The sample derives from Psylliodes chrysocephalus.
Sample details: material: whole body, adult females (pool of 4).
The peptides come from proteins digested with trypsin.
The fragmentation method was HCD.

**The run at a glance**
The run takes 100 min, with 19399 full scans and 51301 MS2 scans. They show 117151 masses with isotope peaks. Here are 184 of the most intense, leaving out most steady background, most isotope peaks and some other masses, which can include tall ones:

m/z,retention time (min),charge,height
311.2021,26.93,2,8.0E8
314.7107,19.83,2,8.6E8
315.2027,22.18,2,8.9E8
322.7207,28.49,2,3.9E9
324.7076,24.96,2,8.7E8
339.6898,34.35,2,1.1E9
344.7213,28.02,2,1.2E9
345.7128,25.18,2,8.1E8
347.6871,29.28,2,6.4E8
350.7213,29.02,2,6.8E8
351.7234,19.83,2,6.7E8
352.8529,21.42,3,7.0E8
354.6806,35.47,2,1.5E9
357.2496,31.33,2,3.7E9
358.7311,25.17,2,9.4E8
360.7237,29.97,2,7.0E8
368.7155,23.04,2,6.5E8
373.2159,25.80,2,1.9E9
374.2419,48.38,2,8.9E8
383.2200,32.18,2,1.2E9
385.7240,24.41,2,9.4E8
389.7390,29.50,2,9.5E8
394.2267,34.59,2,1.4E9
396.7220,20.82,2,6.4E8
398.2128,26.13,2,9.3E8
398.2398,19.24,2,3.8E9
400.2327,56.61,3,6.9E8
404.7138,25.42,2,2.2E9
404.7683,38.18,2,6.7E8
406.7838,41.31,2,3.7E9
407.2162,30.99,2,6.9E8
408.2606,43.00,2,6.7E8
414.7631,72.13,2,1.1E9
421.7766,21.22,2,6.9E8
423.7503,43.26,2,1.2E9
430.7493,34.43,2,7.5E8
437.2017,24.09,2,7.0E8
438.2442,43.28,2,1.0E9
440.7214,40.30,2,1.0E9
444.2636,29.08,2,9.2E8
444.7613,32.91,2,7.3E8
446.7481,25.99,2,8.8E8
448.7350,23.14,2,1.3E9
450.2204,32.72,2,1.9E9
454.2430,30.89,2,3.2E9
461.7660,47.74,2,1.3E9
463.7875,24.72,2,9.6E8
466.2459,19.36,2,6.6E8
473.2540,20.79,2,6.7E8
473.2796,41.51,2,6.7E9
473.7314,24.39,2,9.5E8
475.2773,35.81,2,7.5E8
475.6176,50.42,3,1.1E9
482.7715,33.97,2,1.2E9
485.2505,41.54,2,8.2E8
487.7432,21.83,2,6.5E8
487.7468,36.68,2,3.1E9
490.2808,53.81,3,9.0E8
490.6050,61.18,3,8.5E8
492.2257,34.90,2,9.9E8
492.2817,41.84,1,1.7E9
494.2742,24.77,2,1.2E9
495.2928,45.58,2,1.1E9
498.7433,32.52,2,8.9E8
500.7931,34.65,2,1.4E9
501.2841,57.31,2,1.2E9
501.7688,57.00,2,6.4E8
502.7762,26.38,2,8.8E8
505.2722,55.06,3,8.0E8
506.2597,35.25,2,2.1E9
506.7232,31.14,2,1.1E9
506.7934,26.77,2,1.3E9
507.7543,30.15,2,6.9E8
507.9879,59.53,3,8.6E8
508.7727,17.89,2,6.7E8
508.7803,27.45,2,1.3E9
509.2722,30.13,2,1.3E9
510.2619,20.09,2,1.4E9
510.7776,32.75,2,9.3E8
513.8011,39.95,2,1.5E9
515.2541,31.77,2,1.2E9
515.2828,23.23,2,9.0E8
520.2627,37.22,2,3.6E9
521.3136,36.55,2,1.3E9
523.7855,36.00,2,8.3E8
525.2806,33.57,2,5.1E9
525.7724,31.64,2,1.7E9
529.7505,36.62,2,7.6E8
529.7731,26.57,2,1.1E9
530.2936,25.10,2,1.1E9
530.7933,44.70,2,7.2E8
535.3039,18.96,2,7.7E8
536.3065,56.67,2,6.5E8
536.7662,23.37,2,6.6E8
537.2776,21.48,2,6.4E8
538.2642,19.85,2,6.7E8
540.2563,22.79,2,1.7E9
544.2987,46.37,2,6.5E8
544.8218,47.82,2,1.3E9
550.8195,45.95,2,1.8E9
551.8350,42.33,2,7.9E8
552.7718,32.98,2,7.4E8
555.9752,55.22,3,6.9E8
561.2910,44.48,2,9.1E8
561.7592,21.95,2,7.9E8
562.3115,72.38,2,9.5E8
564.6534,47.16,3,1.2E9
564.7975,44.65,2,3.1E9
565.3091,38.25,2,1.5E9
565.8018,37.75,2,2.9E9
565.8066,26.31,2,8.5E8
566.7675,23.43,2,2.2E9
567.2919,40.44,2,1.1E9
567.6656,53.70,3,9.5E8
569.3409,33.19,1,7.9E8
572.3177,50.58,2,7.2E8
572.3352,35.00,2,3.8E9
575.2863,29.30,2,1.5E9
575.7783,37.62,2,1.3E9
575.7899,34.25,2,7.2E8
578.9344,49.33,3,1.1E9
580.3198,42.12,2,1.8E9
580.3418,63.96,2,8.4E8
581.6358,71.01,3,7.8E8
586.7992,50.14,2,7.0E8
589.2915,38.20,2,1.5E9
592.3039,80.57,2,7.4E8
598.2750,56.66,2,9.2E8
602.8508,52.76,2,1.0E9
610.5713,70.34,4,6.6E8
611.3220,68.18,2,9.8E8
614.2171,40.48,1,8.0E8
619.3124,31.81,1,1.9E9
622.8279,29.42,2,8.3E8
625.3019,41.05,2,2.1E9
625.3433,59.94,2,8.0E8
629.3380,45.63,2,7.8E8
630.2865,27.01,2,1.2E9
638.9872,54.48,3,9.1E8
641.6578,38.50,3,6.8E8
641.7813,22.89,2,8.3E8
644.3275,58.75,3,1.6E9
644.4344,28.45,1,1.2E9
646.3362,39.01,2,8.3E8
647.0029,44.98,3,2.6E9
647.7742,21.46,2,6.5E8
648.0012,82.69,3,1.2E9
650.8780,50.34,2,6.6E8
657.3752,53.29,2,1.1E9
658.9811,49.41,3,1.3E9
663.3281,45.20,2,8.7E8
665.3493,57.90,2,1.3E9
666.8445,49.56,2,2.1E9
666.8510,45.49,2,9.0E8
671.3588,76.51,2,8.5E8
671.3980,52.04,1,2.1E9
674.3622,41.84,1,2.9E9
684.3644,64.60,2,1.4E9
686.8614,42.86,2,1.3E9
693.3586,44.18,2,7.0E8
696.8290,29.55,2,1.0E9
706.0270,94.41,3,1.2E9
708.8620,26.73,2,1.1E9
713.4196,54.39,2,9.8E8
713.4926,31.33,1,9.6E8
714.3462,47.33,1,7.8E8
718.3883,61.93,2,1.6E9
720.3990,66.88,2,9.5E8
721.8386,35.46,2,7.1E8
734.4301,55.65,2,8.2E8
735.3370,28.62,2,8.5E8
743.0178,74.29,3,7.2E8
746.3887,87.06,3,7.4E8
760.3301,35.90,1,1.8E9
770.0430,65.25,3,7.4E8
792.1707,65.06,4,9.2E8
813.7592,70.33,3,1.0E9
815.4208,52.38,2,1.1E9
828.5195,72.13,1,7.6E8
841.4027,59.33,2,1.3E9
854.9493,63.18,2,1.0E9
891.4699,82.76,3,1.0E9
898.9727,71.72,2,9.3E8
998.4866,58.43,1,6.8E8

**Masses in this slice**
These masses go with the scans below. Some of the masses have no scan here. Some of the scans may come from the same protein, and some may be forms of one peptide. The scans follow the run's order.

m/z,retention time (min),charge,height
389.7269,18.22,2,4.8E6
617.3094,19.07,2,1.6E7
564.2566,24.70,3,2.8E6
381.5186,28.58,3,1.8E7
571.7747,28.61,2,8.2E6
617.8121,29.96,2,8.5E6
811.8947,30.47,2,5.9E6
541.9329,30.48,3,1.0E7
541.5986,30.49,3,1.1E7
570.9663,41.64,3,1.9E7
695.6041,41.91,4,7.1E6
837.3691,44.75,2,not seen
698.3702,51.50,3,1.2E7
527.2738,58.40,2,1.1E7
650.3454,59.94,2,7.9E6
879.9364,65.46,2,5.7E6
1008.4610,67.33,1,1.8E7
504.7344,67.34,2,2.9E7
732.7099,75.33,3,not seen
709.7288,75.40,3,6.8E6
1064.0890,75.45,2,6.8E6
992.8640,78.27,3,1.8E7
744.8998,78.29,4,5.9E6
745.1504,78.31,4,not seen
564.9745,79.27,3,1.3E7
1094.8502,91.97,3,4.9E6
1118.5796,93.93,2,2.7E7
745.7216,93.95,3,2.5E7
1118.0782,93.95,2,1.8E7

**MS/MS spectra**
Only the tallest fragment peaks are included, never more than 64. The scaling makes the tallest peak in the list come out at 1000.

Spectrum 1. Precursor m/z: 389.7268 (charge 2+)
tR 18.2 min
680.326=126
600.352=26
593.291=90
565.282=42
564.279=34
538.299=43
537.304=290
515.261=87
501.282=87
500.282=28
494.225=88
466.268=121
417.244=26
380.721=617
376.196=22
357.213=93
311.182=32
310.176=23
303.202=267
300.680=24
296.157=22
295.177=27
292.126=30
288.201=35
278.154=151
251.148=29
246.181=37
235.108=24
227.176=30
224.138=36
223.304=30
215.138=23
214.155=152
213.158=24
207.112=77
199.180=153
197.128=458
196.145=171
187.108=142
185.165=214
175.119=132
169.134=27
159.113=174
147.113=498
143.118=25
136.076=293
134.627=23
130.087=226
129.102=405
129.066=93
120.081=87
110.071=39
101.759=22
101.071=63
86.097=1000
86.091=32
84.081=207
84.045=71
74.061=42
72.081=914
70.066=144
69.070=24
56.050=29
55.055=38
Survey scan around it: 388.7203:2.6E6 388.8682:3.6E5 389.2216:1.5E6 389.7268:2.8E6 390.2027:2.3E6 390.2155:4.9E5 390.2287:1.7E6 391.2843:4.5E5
Best hit: QIAYGVK
Estimated probability: 99%
Alternative assignments: n/a
From: Carboxylic ester hydrolase (PSYICH_LOCUS2120, A0A9P0CIA8)
Labelled peaks:
y1	147.113
y2	246.181
y3	303.202
y4	466.268
y5	537.304
y1-H2O	129.102
y1-NH3	130.087
b2-H2O	224.138
b3-H2O	295.177
b3-NH3	296.157
b5-H2O	515.261
a1	101.071
a2	214.155
parent-H2O 2+	380.721
int. AY-CO	207.112
int. AY	235.108
immonium V	72.081
immonium Q-NH3	84.045
immonium K-NH3	84.081
immonium L/I	86.097
immonium Y	136.076

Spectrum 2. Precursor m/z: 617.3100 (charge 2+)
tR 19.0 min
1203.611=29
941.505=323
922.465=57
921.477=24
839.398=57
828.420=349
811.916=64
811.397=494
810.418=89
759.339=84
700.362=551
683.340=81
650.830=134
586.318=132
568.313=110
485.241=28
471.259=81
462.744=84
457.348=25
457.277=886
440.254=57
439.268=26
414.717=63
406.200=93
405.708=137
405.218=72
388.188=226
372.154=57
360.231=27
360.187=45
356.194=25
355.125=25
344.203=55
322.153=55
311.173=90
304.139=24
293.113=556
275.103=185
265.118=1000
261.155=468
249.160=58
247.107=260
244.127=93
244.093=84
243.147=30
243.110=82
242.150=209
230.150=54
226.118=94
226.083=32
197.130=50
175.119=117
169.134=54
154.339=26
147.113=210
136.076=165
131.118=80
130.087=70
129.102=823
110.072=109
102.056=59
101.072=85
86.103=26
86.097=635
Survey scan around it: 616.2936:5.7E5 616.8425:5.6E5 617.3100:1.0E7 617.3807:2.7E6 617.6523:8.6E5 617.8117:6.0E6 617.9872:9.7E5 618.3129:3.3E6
Best hit: EYLQNEPVNK
Estimated probability: 99%
Alternative assignments: n/a
From: Carboxylic ester hydrolase (PSYICH_LOCUS2120, A0A9P0CIA8)
Labelled peaks:
y1	147.113
y2	261.155
y4	457.277
y5	586.318
y6	700.362
y7	828.420
y7 2+	414.717
y8	941.505
y8 2+	471.259
b2	293.113
b3	406.200
y1-H2O	129.102
y1-NH3	130.087
y2-H2O	243.147
y2-NH3	244.127
y4-H2O	439.268
y4-NH3	440.254
y5-H2O	568.313
y6-NH3	683.340
y7-H2O	810.418
y7-NH3	811.397
y7-H2O 2+	405.708
y8-NH3 2+	462.744
b2-H2O	275.103
b3-H2O	388.188
a1	102.056
a2	265.118
int. PV-CO	169.134
int. PV	197.130
int. NE-H2O	226.083
int. LQ	242.150
int. QN	243.110
int. NE	244.093
int. PVN	311.173
int. LQN	356.194
int. QNE	372.154
immonium L/I	86.097
immonium Q	101.072
immonium Y	136.076

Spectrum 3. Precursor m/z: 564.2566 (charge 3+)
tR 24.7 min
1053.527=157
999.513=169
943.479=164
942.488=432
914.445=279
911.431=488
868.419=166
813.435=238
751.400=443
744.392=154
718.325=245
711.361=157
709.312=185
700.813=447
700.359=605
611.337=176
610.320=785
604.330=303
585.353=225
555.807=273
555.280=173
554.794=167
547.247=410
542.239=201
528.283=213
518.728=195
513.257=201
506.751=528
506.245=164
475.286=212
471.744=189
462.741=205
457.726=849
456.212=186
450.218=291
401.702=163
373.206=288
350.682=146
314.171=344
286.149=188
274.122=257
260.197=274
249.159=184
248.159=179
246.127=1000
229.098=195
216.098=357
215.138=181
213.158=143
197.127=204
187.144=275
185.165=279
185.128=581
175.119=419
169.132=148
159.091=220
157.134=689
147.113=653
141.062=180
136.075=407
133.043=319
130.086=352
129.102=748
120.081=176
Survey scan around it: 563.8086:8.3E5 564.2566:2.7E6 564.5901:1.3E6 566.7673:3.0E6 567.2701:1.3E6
Best hit: C[Carbamidomethyl]LQYDHYTPPGPDK
Estimated probability: 90%
Alternative assignments: n/a
From: Carboxylic ester hydrolase (PSYICH_LOCUS2120, A0A9P0CIA8)
Labelled peaks:
y1	147.113
y5	513.257
y6	610.320
y7	711.361
y9 2+	506.245
y12 2+	709.312
b2	274.122
y1-H2O	129.102
y1-NH3	130.086
y12-NH3 2+	700.813
a1	133.043
a2	246.127
immonium Y	136.075

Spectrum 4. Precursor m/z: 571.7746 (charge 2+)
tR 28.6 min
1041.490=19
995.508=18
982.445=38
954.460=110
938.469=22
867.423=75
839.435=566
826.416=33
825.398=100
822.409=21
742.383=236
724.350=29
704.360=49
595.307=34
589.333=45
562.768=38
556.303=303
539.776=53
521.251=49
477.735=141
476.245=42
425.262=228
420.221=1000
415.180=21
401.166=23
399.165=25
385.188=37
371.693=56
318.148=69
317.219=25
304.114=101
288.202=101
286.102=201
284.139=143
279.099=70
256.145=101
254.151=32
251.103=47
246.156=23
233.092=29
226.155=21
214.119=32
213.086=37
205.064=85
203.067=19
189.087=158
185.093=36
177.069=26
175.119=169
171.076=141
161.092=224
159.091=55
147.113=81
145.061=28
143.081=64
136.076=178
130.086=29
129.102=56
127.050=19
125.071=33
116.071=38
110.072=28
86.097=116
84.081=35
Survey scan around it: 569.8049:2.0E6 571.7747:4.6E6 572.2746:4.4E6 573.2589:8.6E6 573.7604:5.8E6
Best hit: TSDPWMHLR
Estimated probability: 99%
Alternative assignments: n/a
From: Carboxylic ester hydrolase (PSYICH_LOCUS2120, A0A9P0CIA8)
Labelled peaks:
y1	175.119
y2	288.202
y3	425.262
y4	556.303
y5	742.383
y5 2+	371.693
y6	839.435
y6 2+	420.221
y7	954.460
y7 2+	477.735
y8	1041.490
y8 2+	521.251
b2	189.087
b3	304.114
b4	401.166
y6-NH3	822.409
b2-H2O	171.076
b3-H2O	286.102
a2	161.092
parent-H2O 2+	562.768
int. DP-CO	185.093
int. SD	203.067
int. DP	213.086
int. PW-CO	256.145
int. PW	284.139
int. DPW	399.165
int. PWM	415.180
immonium L/I	86.097
immonium H	110.072
immonium W	159.091

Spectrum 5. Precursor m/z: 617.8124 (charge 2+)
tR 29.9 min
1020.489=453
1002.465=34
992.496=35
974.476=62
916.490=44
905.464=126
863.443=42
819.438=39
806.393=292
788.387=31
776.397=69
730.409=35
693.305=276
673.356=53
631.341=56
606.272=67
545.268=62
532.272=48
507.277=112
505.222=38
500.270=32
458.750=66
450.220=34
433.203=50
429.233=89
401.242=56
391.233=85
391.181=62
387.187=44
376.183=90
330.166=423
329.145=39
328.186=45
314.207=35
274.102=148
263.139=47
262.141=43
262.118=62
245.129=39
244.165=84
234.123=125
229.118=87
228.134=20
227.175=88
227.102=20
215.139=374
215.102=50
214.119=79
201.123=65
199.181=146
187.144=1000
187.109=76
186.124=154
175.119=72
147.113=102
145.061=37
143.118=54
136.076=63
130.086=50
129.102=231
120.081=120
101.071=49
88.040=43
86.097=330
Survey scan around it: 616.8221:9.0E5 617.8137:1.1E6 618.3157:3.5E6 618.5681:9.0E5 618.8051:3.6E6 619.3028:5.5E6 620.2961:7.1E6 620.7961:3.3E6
Best hit: TLDVLSTENDK
Estimated probability: 99%
Alternative assignments: n/a
From: Carboxylic ester hydrolase (PSYICH_LOCUS2120, A0A9P0CIA8)
Labelled peaks:
y1	147.113
y2	262.141
y3	376.183
y4	505.222
y5	606.272
y6	693.305
y7	806.393
y8	905.464
y9	1020.489
b2	215.139
b3	330.166
b4	429.233
b7	730.409
y1-H2O	129.102
y1-NH3	130.086
y7-H2O	788.387
y9-H2O	1002.465
a2	187.144
a4	401.242
int. DV-CO	187.109
int. LS	201.123
int. DV	215.102
int. LD	229.118
int. LDV	328.186
immonium L/I	86.097
immonium D	88.040

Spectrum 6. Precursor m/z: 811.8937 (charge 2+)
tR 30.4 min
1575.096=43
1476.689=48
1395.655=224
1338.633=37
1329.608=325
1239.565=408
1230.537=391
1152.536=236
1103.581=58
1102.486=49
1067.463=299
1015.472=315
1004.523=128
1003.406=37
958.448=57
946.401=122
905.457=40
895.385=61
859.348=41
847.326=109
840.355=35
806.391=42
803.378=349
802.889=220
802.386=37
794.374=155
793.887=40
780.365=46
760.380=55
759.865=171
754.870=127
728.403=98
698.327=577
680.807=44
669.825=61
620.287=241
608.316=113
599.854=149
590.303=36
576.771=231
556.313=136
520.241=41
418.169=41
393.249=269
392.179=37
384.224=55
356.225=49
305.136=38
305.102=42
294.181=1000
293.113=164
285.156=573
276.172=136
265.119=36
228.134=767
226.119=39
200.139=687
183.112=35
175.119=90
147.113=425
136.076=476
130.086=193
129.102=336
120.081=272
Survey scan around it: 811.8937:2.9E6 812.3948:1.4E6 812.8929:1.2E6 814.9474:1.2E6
Best hit: NIGVSHGDDTAYVFK
Estimated probability: 99%
Alternative assignments: n/a
From: Carboxylic ester hydrolase (PSYICH_LOCUS2120, A0A9P0CIA8)
Labelled peaks:
y1	147.113
y2	294.181
y3	393.249
y4	556.313
y6	728.403
y8	958.448
y9	1015.472
y10	1152.536
y10 2+	576.771
y11	1239.565
y11 2+	620.287
y12	1338.633
y12 2+	669.825
y13	1395.655
y13 2+	698.327
y14 2+	754.870
b2	228.134
b3	285.156
b4	384.224
b6	608.316
b8	780.365
b9	895.385
b12	1230.537
b13	1329.608
b14	1476.689
y1-H2O	129.102
y1-NH3	130.086
y2-H2O	276.172
b6-H2O	590.303
a2	200.139
parent-H2O 2+	802.889
parent-NH3 2+	803.378
immonium F	120.081
immonium Y	136.076

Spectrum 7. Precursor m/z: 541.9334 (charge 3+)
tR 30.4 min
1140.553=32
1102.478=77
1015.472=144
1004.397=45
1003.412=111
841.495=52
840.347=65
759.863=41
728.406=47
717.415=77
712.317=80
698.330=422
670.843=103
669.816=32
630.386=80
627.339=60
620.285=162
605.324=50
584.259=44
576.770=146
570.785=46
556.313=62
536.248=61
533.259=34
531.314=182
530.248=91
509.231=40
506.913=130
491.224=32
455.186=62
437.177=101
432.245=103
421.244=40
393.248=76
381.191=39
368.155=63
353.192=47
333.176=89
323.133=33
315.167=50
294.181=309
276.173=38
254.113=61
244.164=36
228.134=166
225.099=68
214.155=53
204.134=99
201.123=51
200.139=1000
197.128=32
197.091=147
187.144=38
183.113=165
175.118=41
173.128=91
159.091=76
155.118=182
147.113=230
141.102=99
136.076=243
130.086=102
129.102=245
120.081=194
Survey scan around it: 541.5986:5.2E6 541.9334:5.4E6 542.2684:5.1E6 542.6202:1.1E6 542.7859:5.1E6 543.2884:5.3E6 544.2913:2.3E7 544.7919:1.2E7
Best hit: NIGVSHGDDTAYVFK as its M+1 isotope
Estimated probability: 99%
Alternative assignments: n/a
From: Carboxylic ester hydrolase (PSYICH_LOCUS2120, A0A9P0CIA8)
Labelled peaks:
y1	147.113
y2	294.181
y3	393.248
y3 2+	197.128
y4	556.313
y9	1015.472
y10 2+	576.770
y11 2+	620.285
y12 2+	669.816
y13 2+	698.330
b2	228.134
y1-H2O	129.102
y1-NH3	130.086
a2	200.139
int. SH	225.099
immonium F	120.081
immonium Y	136.076

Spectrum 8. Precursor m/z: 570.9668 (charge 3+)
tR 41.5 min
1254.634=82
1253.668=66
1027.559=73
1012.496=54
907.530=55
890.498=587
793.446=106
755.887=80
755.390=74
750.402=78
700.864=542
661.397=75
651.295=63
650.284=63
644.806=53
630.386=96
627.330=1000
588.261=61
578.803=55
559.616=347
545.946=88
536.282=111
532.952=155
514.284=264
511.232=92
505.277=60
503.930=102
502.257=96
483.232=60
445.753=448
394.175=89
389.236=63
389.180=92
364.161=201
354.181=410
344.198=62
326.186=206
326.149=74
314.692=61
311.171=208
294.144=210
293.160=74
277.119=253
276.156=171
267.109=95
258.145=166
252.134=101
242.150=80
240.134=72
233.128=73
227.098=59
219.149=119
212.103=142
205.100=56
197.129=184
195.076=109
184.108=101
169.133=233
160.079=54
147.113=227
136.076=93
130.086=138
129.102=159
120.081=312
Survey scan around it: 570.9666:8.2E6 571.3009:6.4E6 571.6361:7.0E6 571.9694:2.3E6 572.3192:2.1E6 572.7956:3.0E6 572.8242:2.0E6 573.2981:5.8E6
Best hit: NPVFPEHPYQLIEK
Estimated probability: 99%
Alternative assignments: n/a
From: Carboxylic ester hydrolase (PSYICH_LOCUS2120, A0A9P0CIA8)
Labelled peaks:
y1	147.113
y2	276.156
y3	389.236
y5	630.386
y6	793.446
y7	890.498
y7 2+	445.753
y8	1027.559
y8 2+	514.284
y9 2+	578.803
y10 2+	627.330
y11 2+	700.864
y12 2+	750.402
y13 3+	532.952
b2	212.103
b3	311.171
y1-H2O	129.102
y1-NH3	130.086
y2-H2O	258.145
y8-H2O 2+	505.277
b2-NH3	195.076
b3-H2O	293.160
b3-NH3	294.144
a2	184.108
int. PV-CO	169.133
int. PV	197.129
int. QL	242.150
int. EH	267.109
int. PVF	344.198
int. PEH	364.161
int. PYQ	389.180
int. FPEH	511.232
immonium F	120.081
immonium Y	136.076

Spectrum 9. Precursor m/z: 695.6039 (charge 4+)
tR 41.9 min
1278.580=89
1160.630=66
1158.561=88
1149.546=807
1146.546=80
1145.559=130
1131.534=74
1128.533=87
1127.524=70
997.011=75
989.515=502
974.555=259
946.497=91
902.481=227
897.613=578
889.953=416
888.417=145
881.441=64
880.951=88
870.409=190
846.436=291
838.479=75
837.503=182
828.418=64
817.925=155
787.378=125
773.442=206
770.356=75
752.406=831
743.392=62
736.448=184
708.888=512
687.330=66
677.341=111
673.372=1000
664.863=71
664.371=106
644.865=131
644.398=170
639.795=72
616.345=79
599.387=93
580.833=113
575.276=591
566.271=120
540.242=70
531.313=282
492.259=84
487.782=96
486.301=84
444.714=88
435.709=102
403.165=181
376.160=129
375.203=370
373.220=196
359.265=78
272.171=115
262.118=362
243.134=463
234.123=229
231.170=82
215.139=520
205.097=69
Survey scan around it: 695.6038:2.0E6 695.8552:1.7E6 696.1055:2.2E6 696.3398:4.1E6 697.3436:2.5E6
Best hit: FGGNPNSITISGMSAGGASVHTHLITPR
Estimated probability: 99%
Alternative assignments: n/a
From: Carboxylic ester hydrolase (PSYICH_LOCUS2120, A0A9P0CIA8)
Labelled peaks:
y2	272.171
y3	373.220
y4	486.301
y5	599.387
y6	736.448
y7	837.503
y8	974.555
y8 2+	487.782
y10 2+	580.833
y11 2+	616.345
y12 2+	644.865
y13 2+	673.372
y14 2+	708.888
y15 2+	752.406
y16 2+	817.925
y17 2+	846.436
y18 2+	889.953
y19 2+	946.497
y20 2+	997.011
b2	205.097
b3	262.118
b4	376.160
b8	787.378
b9	888.417
b12	1145.559
y13-H2O 2+	664.371
y13-NH3 2+	664.863
y15-H2O 2+	743.392
y18-H2O 2+	880.951
y18-NH3 2+	881.441
b8-NH3	770.356
b9-H2O	870.409
b12-NH3	1128.533
a3	234.123
int. IT	215.139

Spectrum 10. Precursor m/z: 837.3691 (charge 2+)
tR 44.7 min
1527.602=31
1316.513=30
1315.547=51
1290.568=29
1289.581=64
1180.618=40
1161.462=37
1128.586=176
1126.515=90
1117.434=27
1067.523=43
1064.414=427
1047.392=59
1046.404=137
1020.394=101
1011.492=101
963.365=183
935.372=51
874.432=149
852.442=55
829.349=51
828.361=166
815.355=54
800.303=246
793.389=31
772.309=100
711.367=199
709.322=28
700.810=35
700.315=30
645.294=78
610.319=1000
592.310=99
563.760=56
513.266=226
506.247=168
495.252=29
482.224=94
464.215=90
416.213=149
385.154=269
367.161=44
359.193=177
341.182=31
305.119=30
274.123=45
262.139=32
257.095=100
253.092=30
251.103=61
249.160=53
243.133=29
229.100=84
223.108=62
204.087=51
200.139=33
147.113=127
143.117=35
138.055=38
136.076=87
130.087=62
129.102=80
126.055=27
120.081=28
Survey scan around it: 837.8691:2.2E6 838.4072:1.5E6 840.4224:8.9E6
Compared with scan 3, this peptide measures about 17.02 Da lighter. Recurring here: scan 3's y1, y5, y6, y7, y9 2+ and y12 2+. Moved by the same mass: that scan's b2 to 257.095.
Best hit: C[Pyro-carbamidomethyl]LQYDHYTPPGPDK
Estimated probability: 75%
Alternative assignments: n/a
From: Carboxylic ester hydrolase (PSYICH_LOCUS2120, A0A9P0CIA8), if the peptide is right
Labelled peaks:
y1	147.113
y2	262.139
y3	359.193
y4	416.213
y5	513.266
y6	610.319
y7	711.367
y8	874.432
y9	1011.492
y9 2+	506.247
y10	1126.515
y10 2+	563.760
y11	1289.581
y11 2+	645.294
y12 2+	709.322
b2	257.095
b3	385.154
b6	800.303
b7	963.365
b8	1064.414
b9	1161.462
b11	1315.547
y1-H2O	129.102
y1-NH3	130.087
y3-H2O	341.182
y5-H2O	495.252
y6-H2O	592.310
y12-H2O 2+	700.315
y12-NH3 2+	700.810
b8-H2O	1046.404
b8-NH3	1047.392
a2	229.100
a6	772.309
a7	935.372
parent-H2O 2+	828.361
int. DH	253.092
int. PGPD	367.161
int. PPGPD	464.215
immonium Y	136.076

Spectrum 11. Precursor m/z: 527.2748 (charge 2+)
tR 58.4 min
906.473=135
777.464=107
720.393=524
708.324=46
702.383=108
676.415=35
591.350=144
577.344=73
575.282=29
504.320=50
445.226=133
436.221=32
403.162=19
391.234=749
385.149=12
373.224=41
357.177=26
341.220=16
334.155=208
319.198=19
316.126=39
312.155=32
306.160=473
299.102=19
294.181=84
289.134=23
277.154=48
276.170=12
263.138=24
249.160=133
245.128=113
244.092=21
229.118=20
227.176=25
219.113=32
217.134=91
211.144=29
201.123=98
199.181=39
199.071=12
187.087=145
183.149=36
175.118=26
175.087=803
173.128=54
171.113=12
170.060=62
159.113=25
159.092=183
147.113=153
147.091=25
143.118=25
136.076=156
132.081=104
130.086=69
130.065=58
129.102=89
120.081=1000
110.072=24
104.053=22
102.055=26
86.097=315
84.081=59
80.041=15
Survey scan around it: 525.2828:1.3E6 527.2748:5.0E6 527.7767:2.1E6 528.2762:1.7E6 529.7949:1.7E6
Best hit: FWESLPFK
Estimated probability: 99%
Alternative assignments: n/a
From: Carboxylic ester hydrolase (PSYICH_LOCUS2120, A0A9P0CIA8)
Labelled peaks:
y1	147.113
y2	294.181
y3	391.234
y4	504.320
y5	591.350
y6	720.393
y7	906.473
b2	334.155
y1-H2O	129.102
y1-NH3	130.086
y2-H2O	276.170
y2-NH3	277.154
y3-H2O	373.224
y6-H2O	702.383
y7-NH3 2+	445.226
a2	306.160
int. SL-CO	173.128
int. LP-CO	183.149
int. SL	201.123
int. LP	211.144
int. PF-CO	217.134
int. PF	245.128
int. WES-H2O	385.149
int. WES	403.162
immonium K-NH3	84.081
immonium L/I	86.097
immonium E	102.055
immonium F	120.081
immonium W	159.092

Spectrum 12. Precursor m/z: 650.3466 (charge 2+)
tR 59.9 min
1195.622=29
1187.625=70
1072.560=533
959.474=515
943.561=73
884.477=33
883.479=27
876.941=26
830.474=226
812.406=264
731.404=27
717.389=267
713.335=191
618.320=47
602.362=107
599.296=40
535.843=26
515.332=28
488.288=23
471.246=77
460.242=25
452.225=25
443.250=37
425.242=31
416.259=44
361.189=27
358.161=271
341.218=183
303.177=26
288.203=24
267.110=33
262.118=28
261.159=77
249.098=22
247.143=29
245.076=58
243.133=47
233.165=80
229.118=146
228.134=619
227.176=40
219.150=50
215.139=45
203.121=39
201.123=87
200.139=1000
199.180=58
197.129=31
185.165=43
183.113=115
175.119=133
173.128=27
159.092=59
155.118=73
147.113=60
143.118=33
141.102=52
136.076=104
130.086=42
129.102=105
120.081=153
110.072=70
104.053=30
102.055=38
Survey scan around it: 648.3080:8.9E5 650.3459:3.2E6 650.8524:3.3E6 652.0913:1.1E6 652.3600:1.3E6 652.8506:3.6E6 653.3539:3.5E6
Best hit: NIIFVNFNYR
Estimated probability: 99%
Alternative assignments: n/a
From: Carboxylic ester hydrolase (PSYICH_LOCUS2120, A0A9P0CIA8)
Labelled peaks:
y1	175.119
y3	452.225
y4	599.296
y5	713.335
y6	812.406
y7	959.474
y8	1072.560
b2	228.134
b3	341.218
b4	488.288
a2	200.139
int. II-CO	199.180
int. FV-CO	219.150
int. II	227.176
int. IF-CO	233.165
int. FV	247.143
int. IF	261.159
int. NF	262.118
int. FVN	361.189
immonium F	120.081
immonium Y	136.076
Further peaks fit a co-eluting peptide: IDELIDSVLQR, charge 2, m/z 650.86; its peaks: b2 229.118, y2 303.177, b3 358.161, y3 416.259, b4 471.246, y4 515.332, y5 602.362, y6 717.389, y7 830.474, y8 943.561, y10 1187.625

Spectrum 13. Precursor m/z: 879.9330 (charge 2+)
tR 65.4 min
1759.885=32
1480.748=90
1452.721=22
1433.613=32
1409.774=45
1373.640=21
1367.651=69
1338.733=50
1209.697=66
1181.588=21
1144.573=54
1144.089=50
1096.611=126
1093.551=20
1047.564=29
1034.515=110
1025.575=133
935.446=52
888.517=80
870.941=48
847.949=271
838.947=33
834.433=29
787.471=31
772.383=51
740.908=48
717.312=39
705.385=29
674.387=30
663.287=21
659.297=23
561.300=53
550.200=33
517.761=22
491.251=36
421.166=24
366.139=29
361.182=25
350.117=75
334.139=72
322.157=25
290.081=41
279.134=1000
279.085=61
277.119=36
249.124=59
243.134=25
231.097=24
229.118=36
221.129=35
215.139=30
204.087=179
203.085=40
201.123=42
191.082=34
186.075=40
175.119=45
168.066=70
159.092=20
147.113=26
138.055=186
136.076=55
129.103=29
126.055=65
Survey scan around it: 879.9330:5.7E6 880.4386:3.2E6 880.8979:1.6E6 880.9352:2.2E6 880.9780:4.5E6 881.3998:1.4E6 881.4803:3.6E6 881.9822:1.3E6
Best hit: TEQGKDIYVFEGIPY
Estimated probability: 99%
Alternative assignments: n/a
From: Carboxylic ester hydrolase (PSYICH_LOCUS2120, A0A9P0CIA8)
Labelled peaks:
y2	279.134
b2	231.097
b6	659.297
b7	772.383
b8	935.446
b9	1034.515
b9 2+	517.761
b10	1181.588
b12	1367.651
int. FEG	334.139
int. DIYV	491.251
immonium Y	136.076

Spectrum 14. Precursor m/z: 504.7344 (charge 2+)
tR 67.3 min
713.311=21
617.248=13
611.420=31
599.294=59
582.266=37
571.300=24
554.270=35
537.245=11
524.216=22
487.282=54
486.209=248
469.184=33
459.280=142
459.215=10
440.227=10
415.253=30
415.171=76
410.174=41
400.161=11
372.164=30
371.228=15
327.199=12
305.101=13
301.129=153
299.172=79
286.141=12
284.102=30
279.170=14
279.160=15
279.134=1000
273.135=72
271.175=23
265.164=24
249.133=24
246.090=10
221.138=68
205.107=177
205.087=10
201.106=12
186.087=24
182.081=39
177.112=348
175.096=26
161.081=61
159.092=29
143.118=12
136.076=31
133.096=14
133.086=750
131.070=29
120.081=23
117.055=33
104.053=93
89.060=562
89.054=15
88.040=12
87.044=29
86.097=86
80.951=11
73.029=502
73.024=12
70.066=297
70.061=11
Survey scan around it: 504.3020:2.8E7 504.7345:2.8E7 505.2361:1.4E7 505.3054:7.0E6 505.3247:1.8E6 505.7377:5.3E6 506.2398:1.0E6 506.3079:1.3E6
Best hit: NWNAIMPY
Estimated probability: 99%
Alternative assignments: n/a
From: Carboxylic ester hydrolase (PSYICH_LOCUS2120, A0A9P0CIA8)
Labelled peaks:
y1	182.081
y2	279.134
y3	410.174
b2	301.129
b3	415.171
b4	486.209
b5	599.294
b2-NH3	284.102
b4-NH3	469.184
b5-NH3	582.266
b6-NH3	713.311
a2	273.135
a5	571.300
int. NA	186.087
int. NAI	299.172
int. WNA	372.164
immonium P	70.066
immonium L/I	86.097
immonium M	104.053
immonium Y	136.076
immonium W	159.092

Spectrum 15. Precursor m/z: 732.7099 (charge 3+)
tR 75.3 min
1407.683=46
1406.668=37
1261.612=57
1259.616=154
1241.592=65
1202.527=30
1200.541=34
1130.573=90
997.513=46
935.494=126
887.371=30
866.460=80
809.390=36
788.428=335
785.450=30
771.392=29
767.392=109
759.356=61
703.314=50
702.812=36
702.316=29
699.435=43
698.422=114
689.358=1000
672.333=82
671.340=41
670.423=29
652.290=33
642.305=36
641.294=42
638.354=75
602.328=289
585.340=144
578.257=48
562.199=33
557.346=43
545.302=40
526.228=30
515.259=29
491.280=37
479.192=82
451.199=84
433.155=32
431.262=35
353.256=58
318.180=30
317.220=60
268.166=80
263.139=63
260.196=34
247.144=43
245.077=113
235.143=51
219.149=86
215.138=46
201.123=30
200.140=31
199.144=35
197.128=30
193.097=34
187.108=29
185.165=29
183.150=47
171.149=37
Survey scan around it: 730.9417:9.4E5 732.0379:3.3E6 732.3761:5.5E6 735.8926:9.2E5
Best hit: LGPLGFLSTEDEFVSGNNGIK as its M+2 isotope
Estimated probability: 99%
Alternative assignments: n/a
From: Carboxylic ester hydrolase (PSYICH_LOCUS2120, A0A9P0CIA8)
Labelled peaks:
y2	260.196
y3	317.220
y4	431.262
y5	545.302
y6	602.328
y7	689.358
y8	788.428
y9	935.494
b3	268.166
b6	585.340
b7	698.422
b8	785.450
b11	1130.573
b12	1259.616
b13	1406.668
y7-H2O	671.340
y7-NH3	672.333
y8-NH3	771.392
b12-H2O	1241.592
a6	557.346
int. VS	187.108
int. LS	201.123
int. FV-CO	219.149
int. ED	245.077
int. FV	247.144
int. LGF	318.180
int. STED	433.155
b13 13C	1407.683

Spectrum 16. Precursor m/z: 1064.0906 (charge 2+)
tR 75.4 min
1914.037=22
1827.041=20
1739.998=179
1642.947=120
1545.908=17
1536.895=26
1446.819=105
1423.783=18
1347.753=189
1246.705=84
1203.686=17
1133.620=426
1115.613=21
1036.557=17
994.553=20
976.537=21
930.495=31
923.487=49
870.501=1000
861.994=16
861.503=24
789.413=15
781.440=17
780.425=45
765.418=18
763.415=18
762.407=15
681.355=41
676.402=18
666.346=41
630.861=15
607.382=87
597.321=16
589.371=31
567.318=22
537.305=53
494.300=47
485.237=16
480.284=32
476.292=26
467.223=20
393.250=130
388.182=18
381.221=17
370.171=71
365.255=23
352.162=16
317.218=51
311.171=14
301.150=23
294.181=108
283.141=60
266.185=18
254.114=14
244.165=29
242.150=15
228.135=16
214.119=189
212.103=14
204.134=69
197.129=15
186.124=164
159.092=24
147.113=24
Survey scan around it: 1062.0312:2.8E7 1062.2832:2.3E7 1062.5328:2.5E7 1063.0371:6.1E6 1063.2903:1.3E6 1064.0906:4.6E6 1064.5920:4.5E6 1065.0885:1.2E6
Best hit: NVSSPPVVTLPLGTVEGYIGK
Estimated probability: 99%
Alternative assignments: n/a
From: Carboxylic ester hydrolase (PSYICH_LOCUS2120, A0A9P0CIA8)
Labelled peaks:
y1	147.113
y2	204.134
y3	317.218
y4	480.284
y5	537.305
y6	666.346
y7	765.418
y9	923.487
y10	1036.557
y11	1133.620
y11 2+	567.318
y12	1246.705
y13	1347.753
y14	1446.819
y16	1642.947
y17	1739.998
y17 2+	870.501
y18	1827.041
b2	214.119
b3	301.150
b4	388.182
b5	485.237
b7	681.355
b8	780.425
b10	994.553
y11-H2O	1115.613
y17-H2O 2+	861.503
y17-NH3 2+	861.994
b3-H2O	283.141
b4-H2O	370.171
b5-H2O	467.223
b8-H2O	762.407
b10-H2O	976.537
a2	186.124
int. PV	197.129
int. PPV	294.181
int. PPVV	393.250
int. PPVVT	494.300
int. PLGTVE	597.321
int. PPVVTL	607.382

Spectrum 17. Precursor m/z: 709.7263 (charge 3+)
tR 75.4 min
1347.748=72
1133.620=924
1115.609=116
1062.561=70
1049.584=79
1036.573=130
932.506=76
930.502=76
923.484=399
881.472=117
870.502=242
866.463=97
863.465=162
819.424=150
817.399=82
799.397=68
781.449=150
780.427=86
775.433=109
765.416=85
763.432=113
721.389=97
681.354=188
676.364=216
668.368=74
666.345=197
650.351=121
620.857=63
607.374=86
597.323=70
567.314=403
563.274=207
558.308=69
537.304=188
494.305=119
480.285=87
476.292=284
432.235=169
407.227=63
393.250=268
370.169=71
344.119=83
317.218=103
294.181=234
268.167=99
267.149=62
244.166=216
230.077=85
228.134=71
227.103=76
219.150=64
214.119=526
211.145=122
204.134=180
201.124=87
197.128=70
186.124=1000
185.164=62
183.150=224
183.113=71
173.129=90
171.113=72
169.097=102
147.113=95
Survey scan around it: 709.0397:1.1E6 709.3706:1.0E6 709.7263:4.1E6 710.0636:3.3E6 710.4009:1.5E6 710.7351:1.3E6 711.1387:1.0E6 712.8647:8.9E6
Same neutral mass as scan 16, at another charge and at about the same time. Recurring here: scan 16's y6, y7, y9, y10, y11, y11 2+, y13 and y17 2+.
Best hit: NVSSPPVVTLPLGTVEGYIGK
Estimated probability: 99%
Alternative assignments: n/a
From: Carboxylic ester hydrolase (PSYICH_LOCUS2120, A0A9P0CIA8)
Labelled peaks:
y1	147.113
y2	204.134
y3	317.218
y4	480.285
y5	537.304
y6	666.345
y7	765.416
y8	866.463
y9	923.484
y10	1036.573
y11	1133.620
y11 2+	567.314
y13	1347.748
y17 2+	870.502
b2	214.119
b7	681.354
b8	780.427
b9	881.472
y11-H2O	1115.609
y11-H2O 2+	558.308
b4-H2O	370.169
b9-H2O	863.465
a2	186.124
int. LG	171.113
int. VT-CO	173.129
int. VT-H2O	183.113
int. LP-CO	183.150
int. PV	197.128
int. VT	201.124
int. LP	211.145
int. PLG	268.167
int. PPV	294.181
int. PPVV	393.250
int. PLGTVE	597.323

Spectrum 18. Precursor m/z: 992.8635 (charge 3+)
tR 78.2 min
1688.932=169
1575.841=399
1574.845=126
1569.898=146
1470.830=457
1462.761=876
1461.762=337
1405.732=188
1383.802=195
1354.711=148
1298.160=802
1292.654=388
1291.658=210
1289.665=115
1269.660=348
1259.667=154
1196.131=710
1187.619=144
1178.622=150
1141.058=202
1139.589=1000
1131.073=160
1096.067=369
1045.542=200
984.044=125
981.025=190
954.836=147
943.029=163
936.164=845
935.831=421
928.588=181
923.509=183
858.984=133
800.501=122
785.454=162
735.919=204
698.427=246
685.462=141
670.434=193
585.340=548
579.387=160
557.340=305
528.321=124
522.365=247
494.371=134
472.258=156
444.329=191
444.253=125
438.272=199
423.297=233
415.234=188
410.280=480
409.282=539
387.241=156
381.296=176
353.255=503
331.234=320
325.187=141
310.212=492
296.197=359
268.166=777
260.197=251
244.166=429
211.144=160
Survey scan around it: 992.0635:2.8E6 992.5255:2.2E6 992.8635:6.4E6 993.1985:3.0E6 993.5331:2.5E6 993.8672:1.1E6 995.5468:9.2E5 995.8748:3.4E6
Best hit: LGPLGFLSTEDEFVSGNNGIKDQILALK as its M+1 isotope
Estimated probability: 99%
Alternative assignments: n/a
From: Carboxylic ester hydrolase (PSYICH_LOCUS2120, A0A9P0CIA8)
Labelled peaks:
y2	260.197
y3	331.234
y6	685.462
y8	928.588
y13	1383.802
y14	1470.830
y14 2+	735.919
y15	1569.898
y16 2+	858.984
y17 2+	923.509
y18 2+	981.025
y19 2+	1045.542
y20 2+	1096.067
y21 2+	1139.589
y22 2+	1196.131
y23 2+	1269.660
y24 2+	1298.160
y25 2+	1354.711
y26 3+	935.831
y27 3+	954.836
b3	268.166
b5	438.272
b6	585.340
b7	698.427
b8	785.454
y21-NH3 2+	1131.073
y22-NH3 2+	1187.619
y24-NH3 2+	1289.665
a5	410.280
a7	670.434
int. PL	211.144
int. GPLG	325.187
int. PLGF	415.234
int. PLGFL	528.321
y26 3+ 13C	936.164

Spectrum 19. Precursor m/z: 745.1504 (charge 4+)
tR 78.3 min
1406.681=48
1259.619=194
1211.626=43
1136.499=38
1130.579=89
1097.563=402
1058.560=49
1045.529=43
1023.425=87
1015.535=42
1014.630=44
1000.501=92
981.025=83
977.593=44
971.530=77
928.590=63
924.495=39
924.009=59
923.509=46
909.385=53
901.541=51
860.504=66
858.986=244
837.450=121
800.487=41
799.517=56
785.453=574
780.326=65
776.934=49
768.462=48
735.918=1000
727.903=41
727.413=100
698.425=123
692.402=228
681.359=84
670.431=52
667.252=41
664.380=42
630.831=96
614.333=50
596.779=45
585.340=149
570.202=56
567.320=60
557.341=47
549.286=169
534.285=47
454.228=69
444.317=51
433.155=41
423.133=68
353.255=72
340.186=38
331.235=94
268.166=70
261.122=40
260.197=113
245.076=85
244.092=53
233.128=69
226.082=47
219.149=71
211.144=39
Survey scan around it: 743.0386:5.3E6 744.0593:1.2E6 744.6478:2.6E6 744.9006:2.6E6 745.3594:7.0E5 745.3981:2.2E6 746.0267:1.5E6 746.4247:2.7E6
Best hit: LGPLGFLSTEDEFVSGNNGIKDQILALK as its M+2 isotope
Estimated probability: 99%
Alternative assignments: n/a
From: Carboxylic ester hydrolase (PSYICH_LOCUS2120, A0A9P0CIA8)
Labelled peaks:
y2	260.197
y3	331.235
y4	444.317
y7	800.487
y8	928.590
y13 2+	692.402
y14 2+	735.918
y16 2+	858.986
y17 2+	923.509
y18 2+	981.025
b3	268.166
b6	585.340
b7	698.425
b8	785.453
b11	1130.579
b12	1259.619
b13	1406.681
y14-NH3 2+	727.413
y15-NH3 2+	776.934
a7	670.431
int. PL	211.144
int. DQ	244.092
int. ED	245.076
int. STED	433.155
y17 2+ 13C	924.009

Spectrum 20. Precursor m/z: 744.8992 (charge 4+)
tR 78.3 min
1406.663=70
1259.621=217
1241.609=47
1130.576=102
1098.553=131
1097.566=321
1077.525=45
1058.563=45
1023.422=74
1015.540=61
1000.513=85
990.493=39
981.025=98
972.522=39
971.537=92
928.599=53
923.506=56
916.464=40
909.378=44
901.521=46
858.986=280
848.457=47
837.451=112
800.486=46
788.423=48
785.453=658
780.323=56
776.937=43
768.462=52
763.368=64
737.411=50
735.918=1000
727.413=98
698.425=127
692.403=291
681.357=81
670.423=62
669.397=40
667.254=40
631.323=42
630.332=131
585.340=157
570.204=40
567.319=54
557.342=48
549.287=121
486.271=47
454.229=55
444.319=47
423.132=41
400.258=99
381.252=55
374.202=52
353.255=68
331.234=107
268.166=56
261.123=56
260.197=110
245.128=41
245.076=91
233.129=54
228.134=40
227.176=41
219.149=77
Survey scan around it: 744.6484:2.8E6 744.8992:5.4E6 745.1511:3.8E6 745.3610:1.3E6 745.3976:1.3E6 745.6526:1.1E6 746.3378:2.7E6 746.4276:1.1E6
Best hit: LGPLGFLSTEDEFVSGNNGIKDQILALK as its M+1 isotope
Estimated probability: 99%
Alternative assignments: n/a
From: Carboxylic ester hydrolase (PSYICH_LOCUS2120, A0A9P0CIA8)
Labelled peaks:
y2	260.197
y3	331.234
y4	444.319
y7	800.486
y13 2+	692.403
y14 2+	735.918
y16 2+	858.986
y17 2+	923.506
y18 2+	981.025
b3	268.166
b4	381.252
b6	585.340
b7	698.425
b8	785.453
b10	1015.540
b11	1130.576
b12	1259.621
y14-NH3 2+	727.413
y15-NH3 2+	776.937
b12-H2O	1241.609
a4	353.255
a6	557.342
int. IL	227.176
int. ED	245.076

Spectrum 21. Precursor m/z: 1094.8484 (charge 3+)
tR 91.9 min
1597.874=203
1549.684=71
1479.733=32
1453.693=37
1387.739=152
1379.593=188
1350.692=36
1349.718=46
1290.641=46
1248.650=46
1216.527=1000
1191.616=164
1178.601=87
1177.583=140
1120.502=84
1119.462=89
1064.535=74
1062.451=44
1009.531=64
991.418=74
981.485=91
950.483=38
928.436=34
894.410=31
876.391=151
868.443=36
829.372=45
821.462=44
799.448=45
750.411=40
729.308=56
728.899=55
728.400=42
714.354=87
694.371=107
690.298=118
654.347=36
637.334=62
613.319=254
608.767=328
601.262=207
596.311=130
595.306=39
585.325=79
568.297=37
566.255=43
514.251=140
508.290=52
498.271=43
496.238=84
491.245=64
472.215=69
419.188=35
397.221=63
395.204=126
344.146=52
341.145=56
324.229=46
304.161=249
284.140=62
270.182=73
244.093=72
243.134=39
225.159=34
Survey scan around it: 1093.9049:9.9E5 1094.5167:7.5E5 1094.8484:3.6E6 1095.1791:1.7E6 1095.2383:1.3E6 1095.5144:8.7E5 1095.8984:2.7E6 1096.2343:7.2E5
Best hit: GLVEDVPWITSFTSAEGLYPGADFYFDER as its M+1 isotope
Estimated probability: 99%
Alternative assignments: n/a
From: Carboxylic ester hydrolase (PSYICH_LOCUS2120, A0A9P0CIA8)
Labelled peaks:
y2	304.161
y3	419.188
y4	566.255
y5	729.308
y6	876.391
y7	991.418
y8	1062.451
y9	1119.462
y10	1216.527
y10 2+	608.767
y11	1379.593
y11 2+	690.298
y13	1549.684
b3	270.182
b5	514.251
b6	613.319
b9	1009.531
b5-H2O	496.238
b6-H2O	595.306
a6	585.325
int. GAD	244.093
int. PW	284.140
int. PGAD	341.145
int. VED	344.146
int. PWI	397.221
int. PWIT	498.271
b6-H2O 13C	596.311

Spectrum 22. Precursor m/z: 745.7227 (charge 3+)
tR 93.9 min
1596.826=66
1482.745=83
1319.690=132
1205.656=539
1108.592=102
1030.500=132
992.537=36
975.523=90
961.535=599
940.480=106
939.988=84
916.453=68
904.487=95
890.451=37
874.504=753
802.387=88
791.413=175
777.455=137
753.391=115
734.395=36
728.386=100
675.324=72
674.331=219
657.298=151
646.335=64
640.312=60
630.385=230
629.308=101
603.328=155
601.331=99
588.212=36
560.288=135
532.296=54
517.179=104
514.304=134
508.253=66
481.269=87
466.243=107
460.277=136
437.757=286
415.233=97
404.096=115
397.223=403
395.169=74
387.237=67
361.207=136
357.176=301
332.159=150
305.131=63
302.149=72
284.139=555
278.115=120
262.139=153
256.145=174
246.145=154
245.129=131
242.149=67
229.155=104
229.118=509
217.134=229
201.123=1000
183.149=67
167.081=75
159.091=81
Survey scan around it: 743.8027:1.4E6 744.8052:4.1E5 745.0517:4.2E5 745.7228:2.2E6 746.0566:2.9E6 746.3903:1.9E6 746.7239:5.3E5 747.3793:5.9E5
Best hit: DLQPWLYNPFSPFGLVVDK
Estimated probability: 99%
Alternative assignments: n/a
From: Carboxylic ester hydrolase (PSYICH_LOCUS2120, A0A9P0CIA8)
Labelled peaks:
y2	262.139
y3	361.207
y4	460.277
y6	630.385
y7	777.455
y8	874.504
y8 2+	437.757
y9	961.535
y9 2+	481.269
y10	1108.592
y11	1205.656
y11 2+	603.328
y12	1319.690
y13	1482.745
y16 2+	939.988
b2	229.118
b3	357.176
b5	640.312
b6	753.391
b7	916.453
b8	1030.500
a2	201.123
int. PF-CO	217.134
int. LQ	242.149
int. PF	245.129
int. PW-CO	256.145
int. YN	278.115
int. PW	284.139
int. PFG	302.149
int. PFS	332.159
int. PWL	397.223
int. PFGL	415.233
int. PFGLV	514.304
int. PWLY	560.288
int. PWLYN	674.331
immonium W	159.091

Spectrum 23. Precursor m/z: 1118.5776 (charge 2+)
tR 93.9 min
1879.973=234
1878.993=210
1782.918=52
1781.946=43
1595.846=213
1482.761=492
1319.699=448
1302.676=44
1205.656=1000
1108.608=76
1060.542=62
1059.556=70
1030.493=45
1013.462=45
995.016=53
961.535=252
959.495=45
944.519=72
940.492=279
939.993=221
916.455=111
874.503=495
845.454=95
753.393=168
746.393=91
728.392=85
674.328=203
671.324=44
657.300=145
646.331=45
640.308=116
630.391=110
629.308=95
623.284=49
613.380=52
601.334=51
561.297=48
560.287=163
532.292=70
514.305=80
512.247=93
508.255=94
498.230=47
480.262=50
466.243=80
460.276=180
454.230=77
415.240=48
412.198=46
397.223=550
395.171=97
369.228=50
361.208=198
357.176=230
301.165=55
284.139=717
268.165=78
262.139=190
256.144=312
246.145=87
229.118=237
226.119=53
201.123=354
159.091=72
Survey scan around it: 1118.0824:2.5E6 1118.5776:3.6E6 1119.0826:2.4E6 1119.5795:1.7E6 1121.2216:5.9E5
Best hit: DLQPWLYNPFSPFGLVVDK as its M+1 isotope
Estimated probability: 99%
Alternative assignments: n/a
From: Carboxylic ester hydrolase (PSYICH_LOCUS2120, A0A9P0CIA8)
Labelled peaks:
y2	262.139
y3	361.208
y4	460.276
y8	874.503
y9	961.535
y10	1108.608
y11	1205.656
y12	1319.699
y13	1482.761
y14	1595.846
y16	1878.993
y16 2+	939.993
b2	229.118
b3	357.176
b4	454.230
b5	640.308
b6	753.393
b7	916.455
b8	1030.493
y12-NH3	1302.676
y17-H2O 2+	995.016
b5-NH3	623.284
a2	201.123
int. QP	226.119
int. PW-CO	256.144
int. PW	284.139
int. PWL	397.223
int. QPW	412.198
int. PFGLV	514.305
int. PWLY	560.287
int. PWLYN	674.328
immonium W	159.091
y16 2+ 13C	940.492

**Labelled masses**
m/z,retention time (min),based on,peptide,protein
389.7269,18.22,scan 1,QIAYGVK,Carboxylic ester hydrolase (A0A9P0CIA8)
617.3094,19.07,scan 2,EYLQNEPVNK,Carboxylic ester hydrolase (A0A9P0CIA8)
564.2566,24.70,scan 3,C[Carbamidomethyl]LQYDHYTPPGPDK,Carboxylic ester hydrolase (A0A9P0CIA8)
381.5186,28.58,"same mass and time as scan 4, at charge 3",TSDPWMHLR,Carboxylic ester hydrolase (A0A9P0CIA8)
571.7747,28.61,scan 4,TSDPWMHLR,Carboxylic ester hydrolase (A0A9P0CIA8)
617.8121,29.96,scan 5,TLDVLSTENDK,Carboxylic ester hydrolase (A0A9P0CIA8)
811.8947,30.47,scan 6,NIGVSHGDDTAYVFK,Carboxylic ester hydrolase (A0A9P0CIA8)
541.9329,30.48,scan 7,NIGVSHGDDTAYVFK as its M+1 isotope,Carboxylic ester hydrolase (A0A9P0CIA8)
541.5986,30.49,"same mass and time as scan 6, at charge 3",NIGVSHGDDTAYVFK,Carboxylic ester hydrolase (A0A9P0CIA8)
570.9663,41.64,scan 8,NPVFPEHPYQLIEK,Carboxylic ester hydrolase (A0A9P0CIA8)
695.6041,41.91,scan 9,FGGNPNSITISGMSAGGASVHTHLITPR,Carboxylic ester hydrolase (A0A9P0CIA8)
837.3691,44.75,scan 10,C[Pyro-carbamidomethyl]LQYDHYTPPGPDK (uncertain),"Carboxylic ester hydrolase (A0A9P0CIA8), if the peptide is right"
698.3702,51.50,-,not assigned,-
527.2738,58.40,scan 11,FWESLPFK,Carboxylic ester hydrolase (A0A9P0CIA8)
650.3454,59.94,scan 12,NIIFVNFNYR,Carboxylic ester hydrolase (A0A9P0CIA8)
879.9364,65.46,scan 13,TEQGKDIYVFEGIPY,Carboxylic ester hydrolase (A0A9P0CIA8)
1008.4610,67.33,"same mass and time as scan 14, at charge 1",NWNAIMPY,Carboxylic ester hydrolase (A0A9P0CIA8)
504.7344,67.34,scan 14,NWNAIMPY,Carboxylic ester hydrolase (A0A9P0CIA8)
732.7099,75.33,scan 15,LGPLGFLSTEDEFVSGNNGIK as its M+2 isotope,Carboxylic ester hydrolase (A0A9P0CIA8)
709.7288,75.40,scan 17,NVSSPPVVTLPLGTVEGYIGK,Carboxylic ester hydrolase (A0A9P0CIA8)
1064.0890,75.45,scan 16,NVSSPPVVTLPLGTVEGYIGK,Carboxylic ester hydrolase (A0A9P0CIA8)
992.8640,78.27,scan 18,LGPLGFLSTEDEFVSGNNGIKDQILALK as its M+1 isotope,Carboxylic ester hydrolase (A0A9P0CIA8)
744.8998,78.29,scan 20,LGPLGFLSTEDEFVSGNNGIKDQILALK as its M+1 isotope,Carboxylic ester hydrolase (A0A9P0CIA8)
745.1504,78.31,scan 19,LGPLGFLSTEDEFVSGNNGIKDQILALK as its M+2 isotope,Carboxylic ester hydrolase (A0A9P0CIA8)
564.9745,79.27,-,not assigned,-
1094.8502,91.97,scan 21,GLVEDVPWITSFTSAEGLYPGADFYFDER as its M+1 isotope,Carboxylic ester hydrolase (A0A9P0CIA8)
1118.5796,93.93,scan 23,DLQPWLYNPFSPFGLVVDK as its M+1 isotope,Carboxylic ester hydrolase (A0A9P0CIA8)
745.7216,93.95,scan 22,DLQPWLYNPFSPFGLVVDK,Carboxylic ester hydrolase (A0A9P0CIA8)
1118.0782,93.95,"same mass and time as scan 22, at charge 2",DLQPWLYNPFSPFGLVVDK,Carboxylic ester hydrolase (A0A9P0CIA8)

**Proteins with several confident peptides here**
- Scans 1, 2, 3, 4, 5, 6, 7, 8, 9, 11, 12, 13, 14, 15, 16, 17, 18, 19, 20, 21, 22 and 23: 17 peptides of Carboxylic ester hydrolase (PSYICH_LOCUS2120, A0A9P0CIA8). These scans cover residues 17-52, 83-96, 147-184, 193-220, 277-302, 306-348, 355-362, 385-394, 451-476, 508-516 and 536-543 of its 555 residues. Scan 10 may belong here too.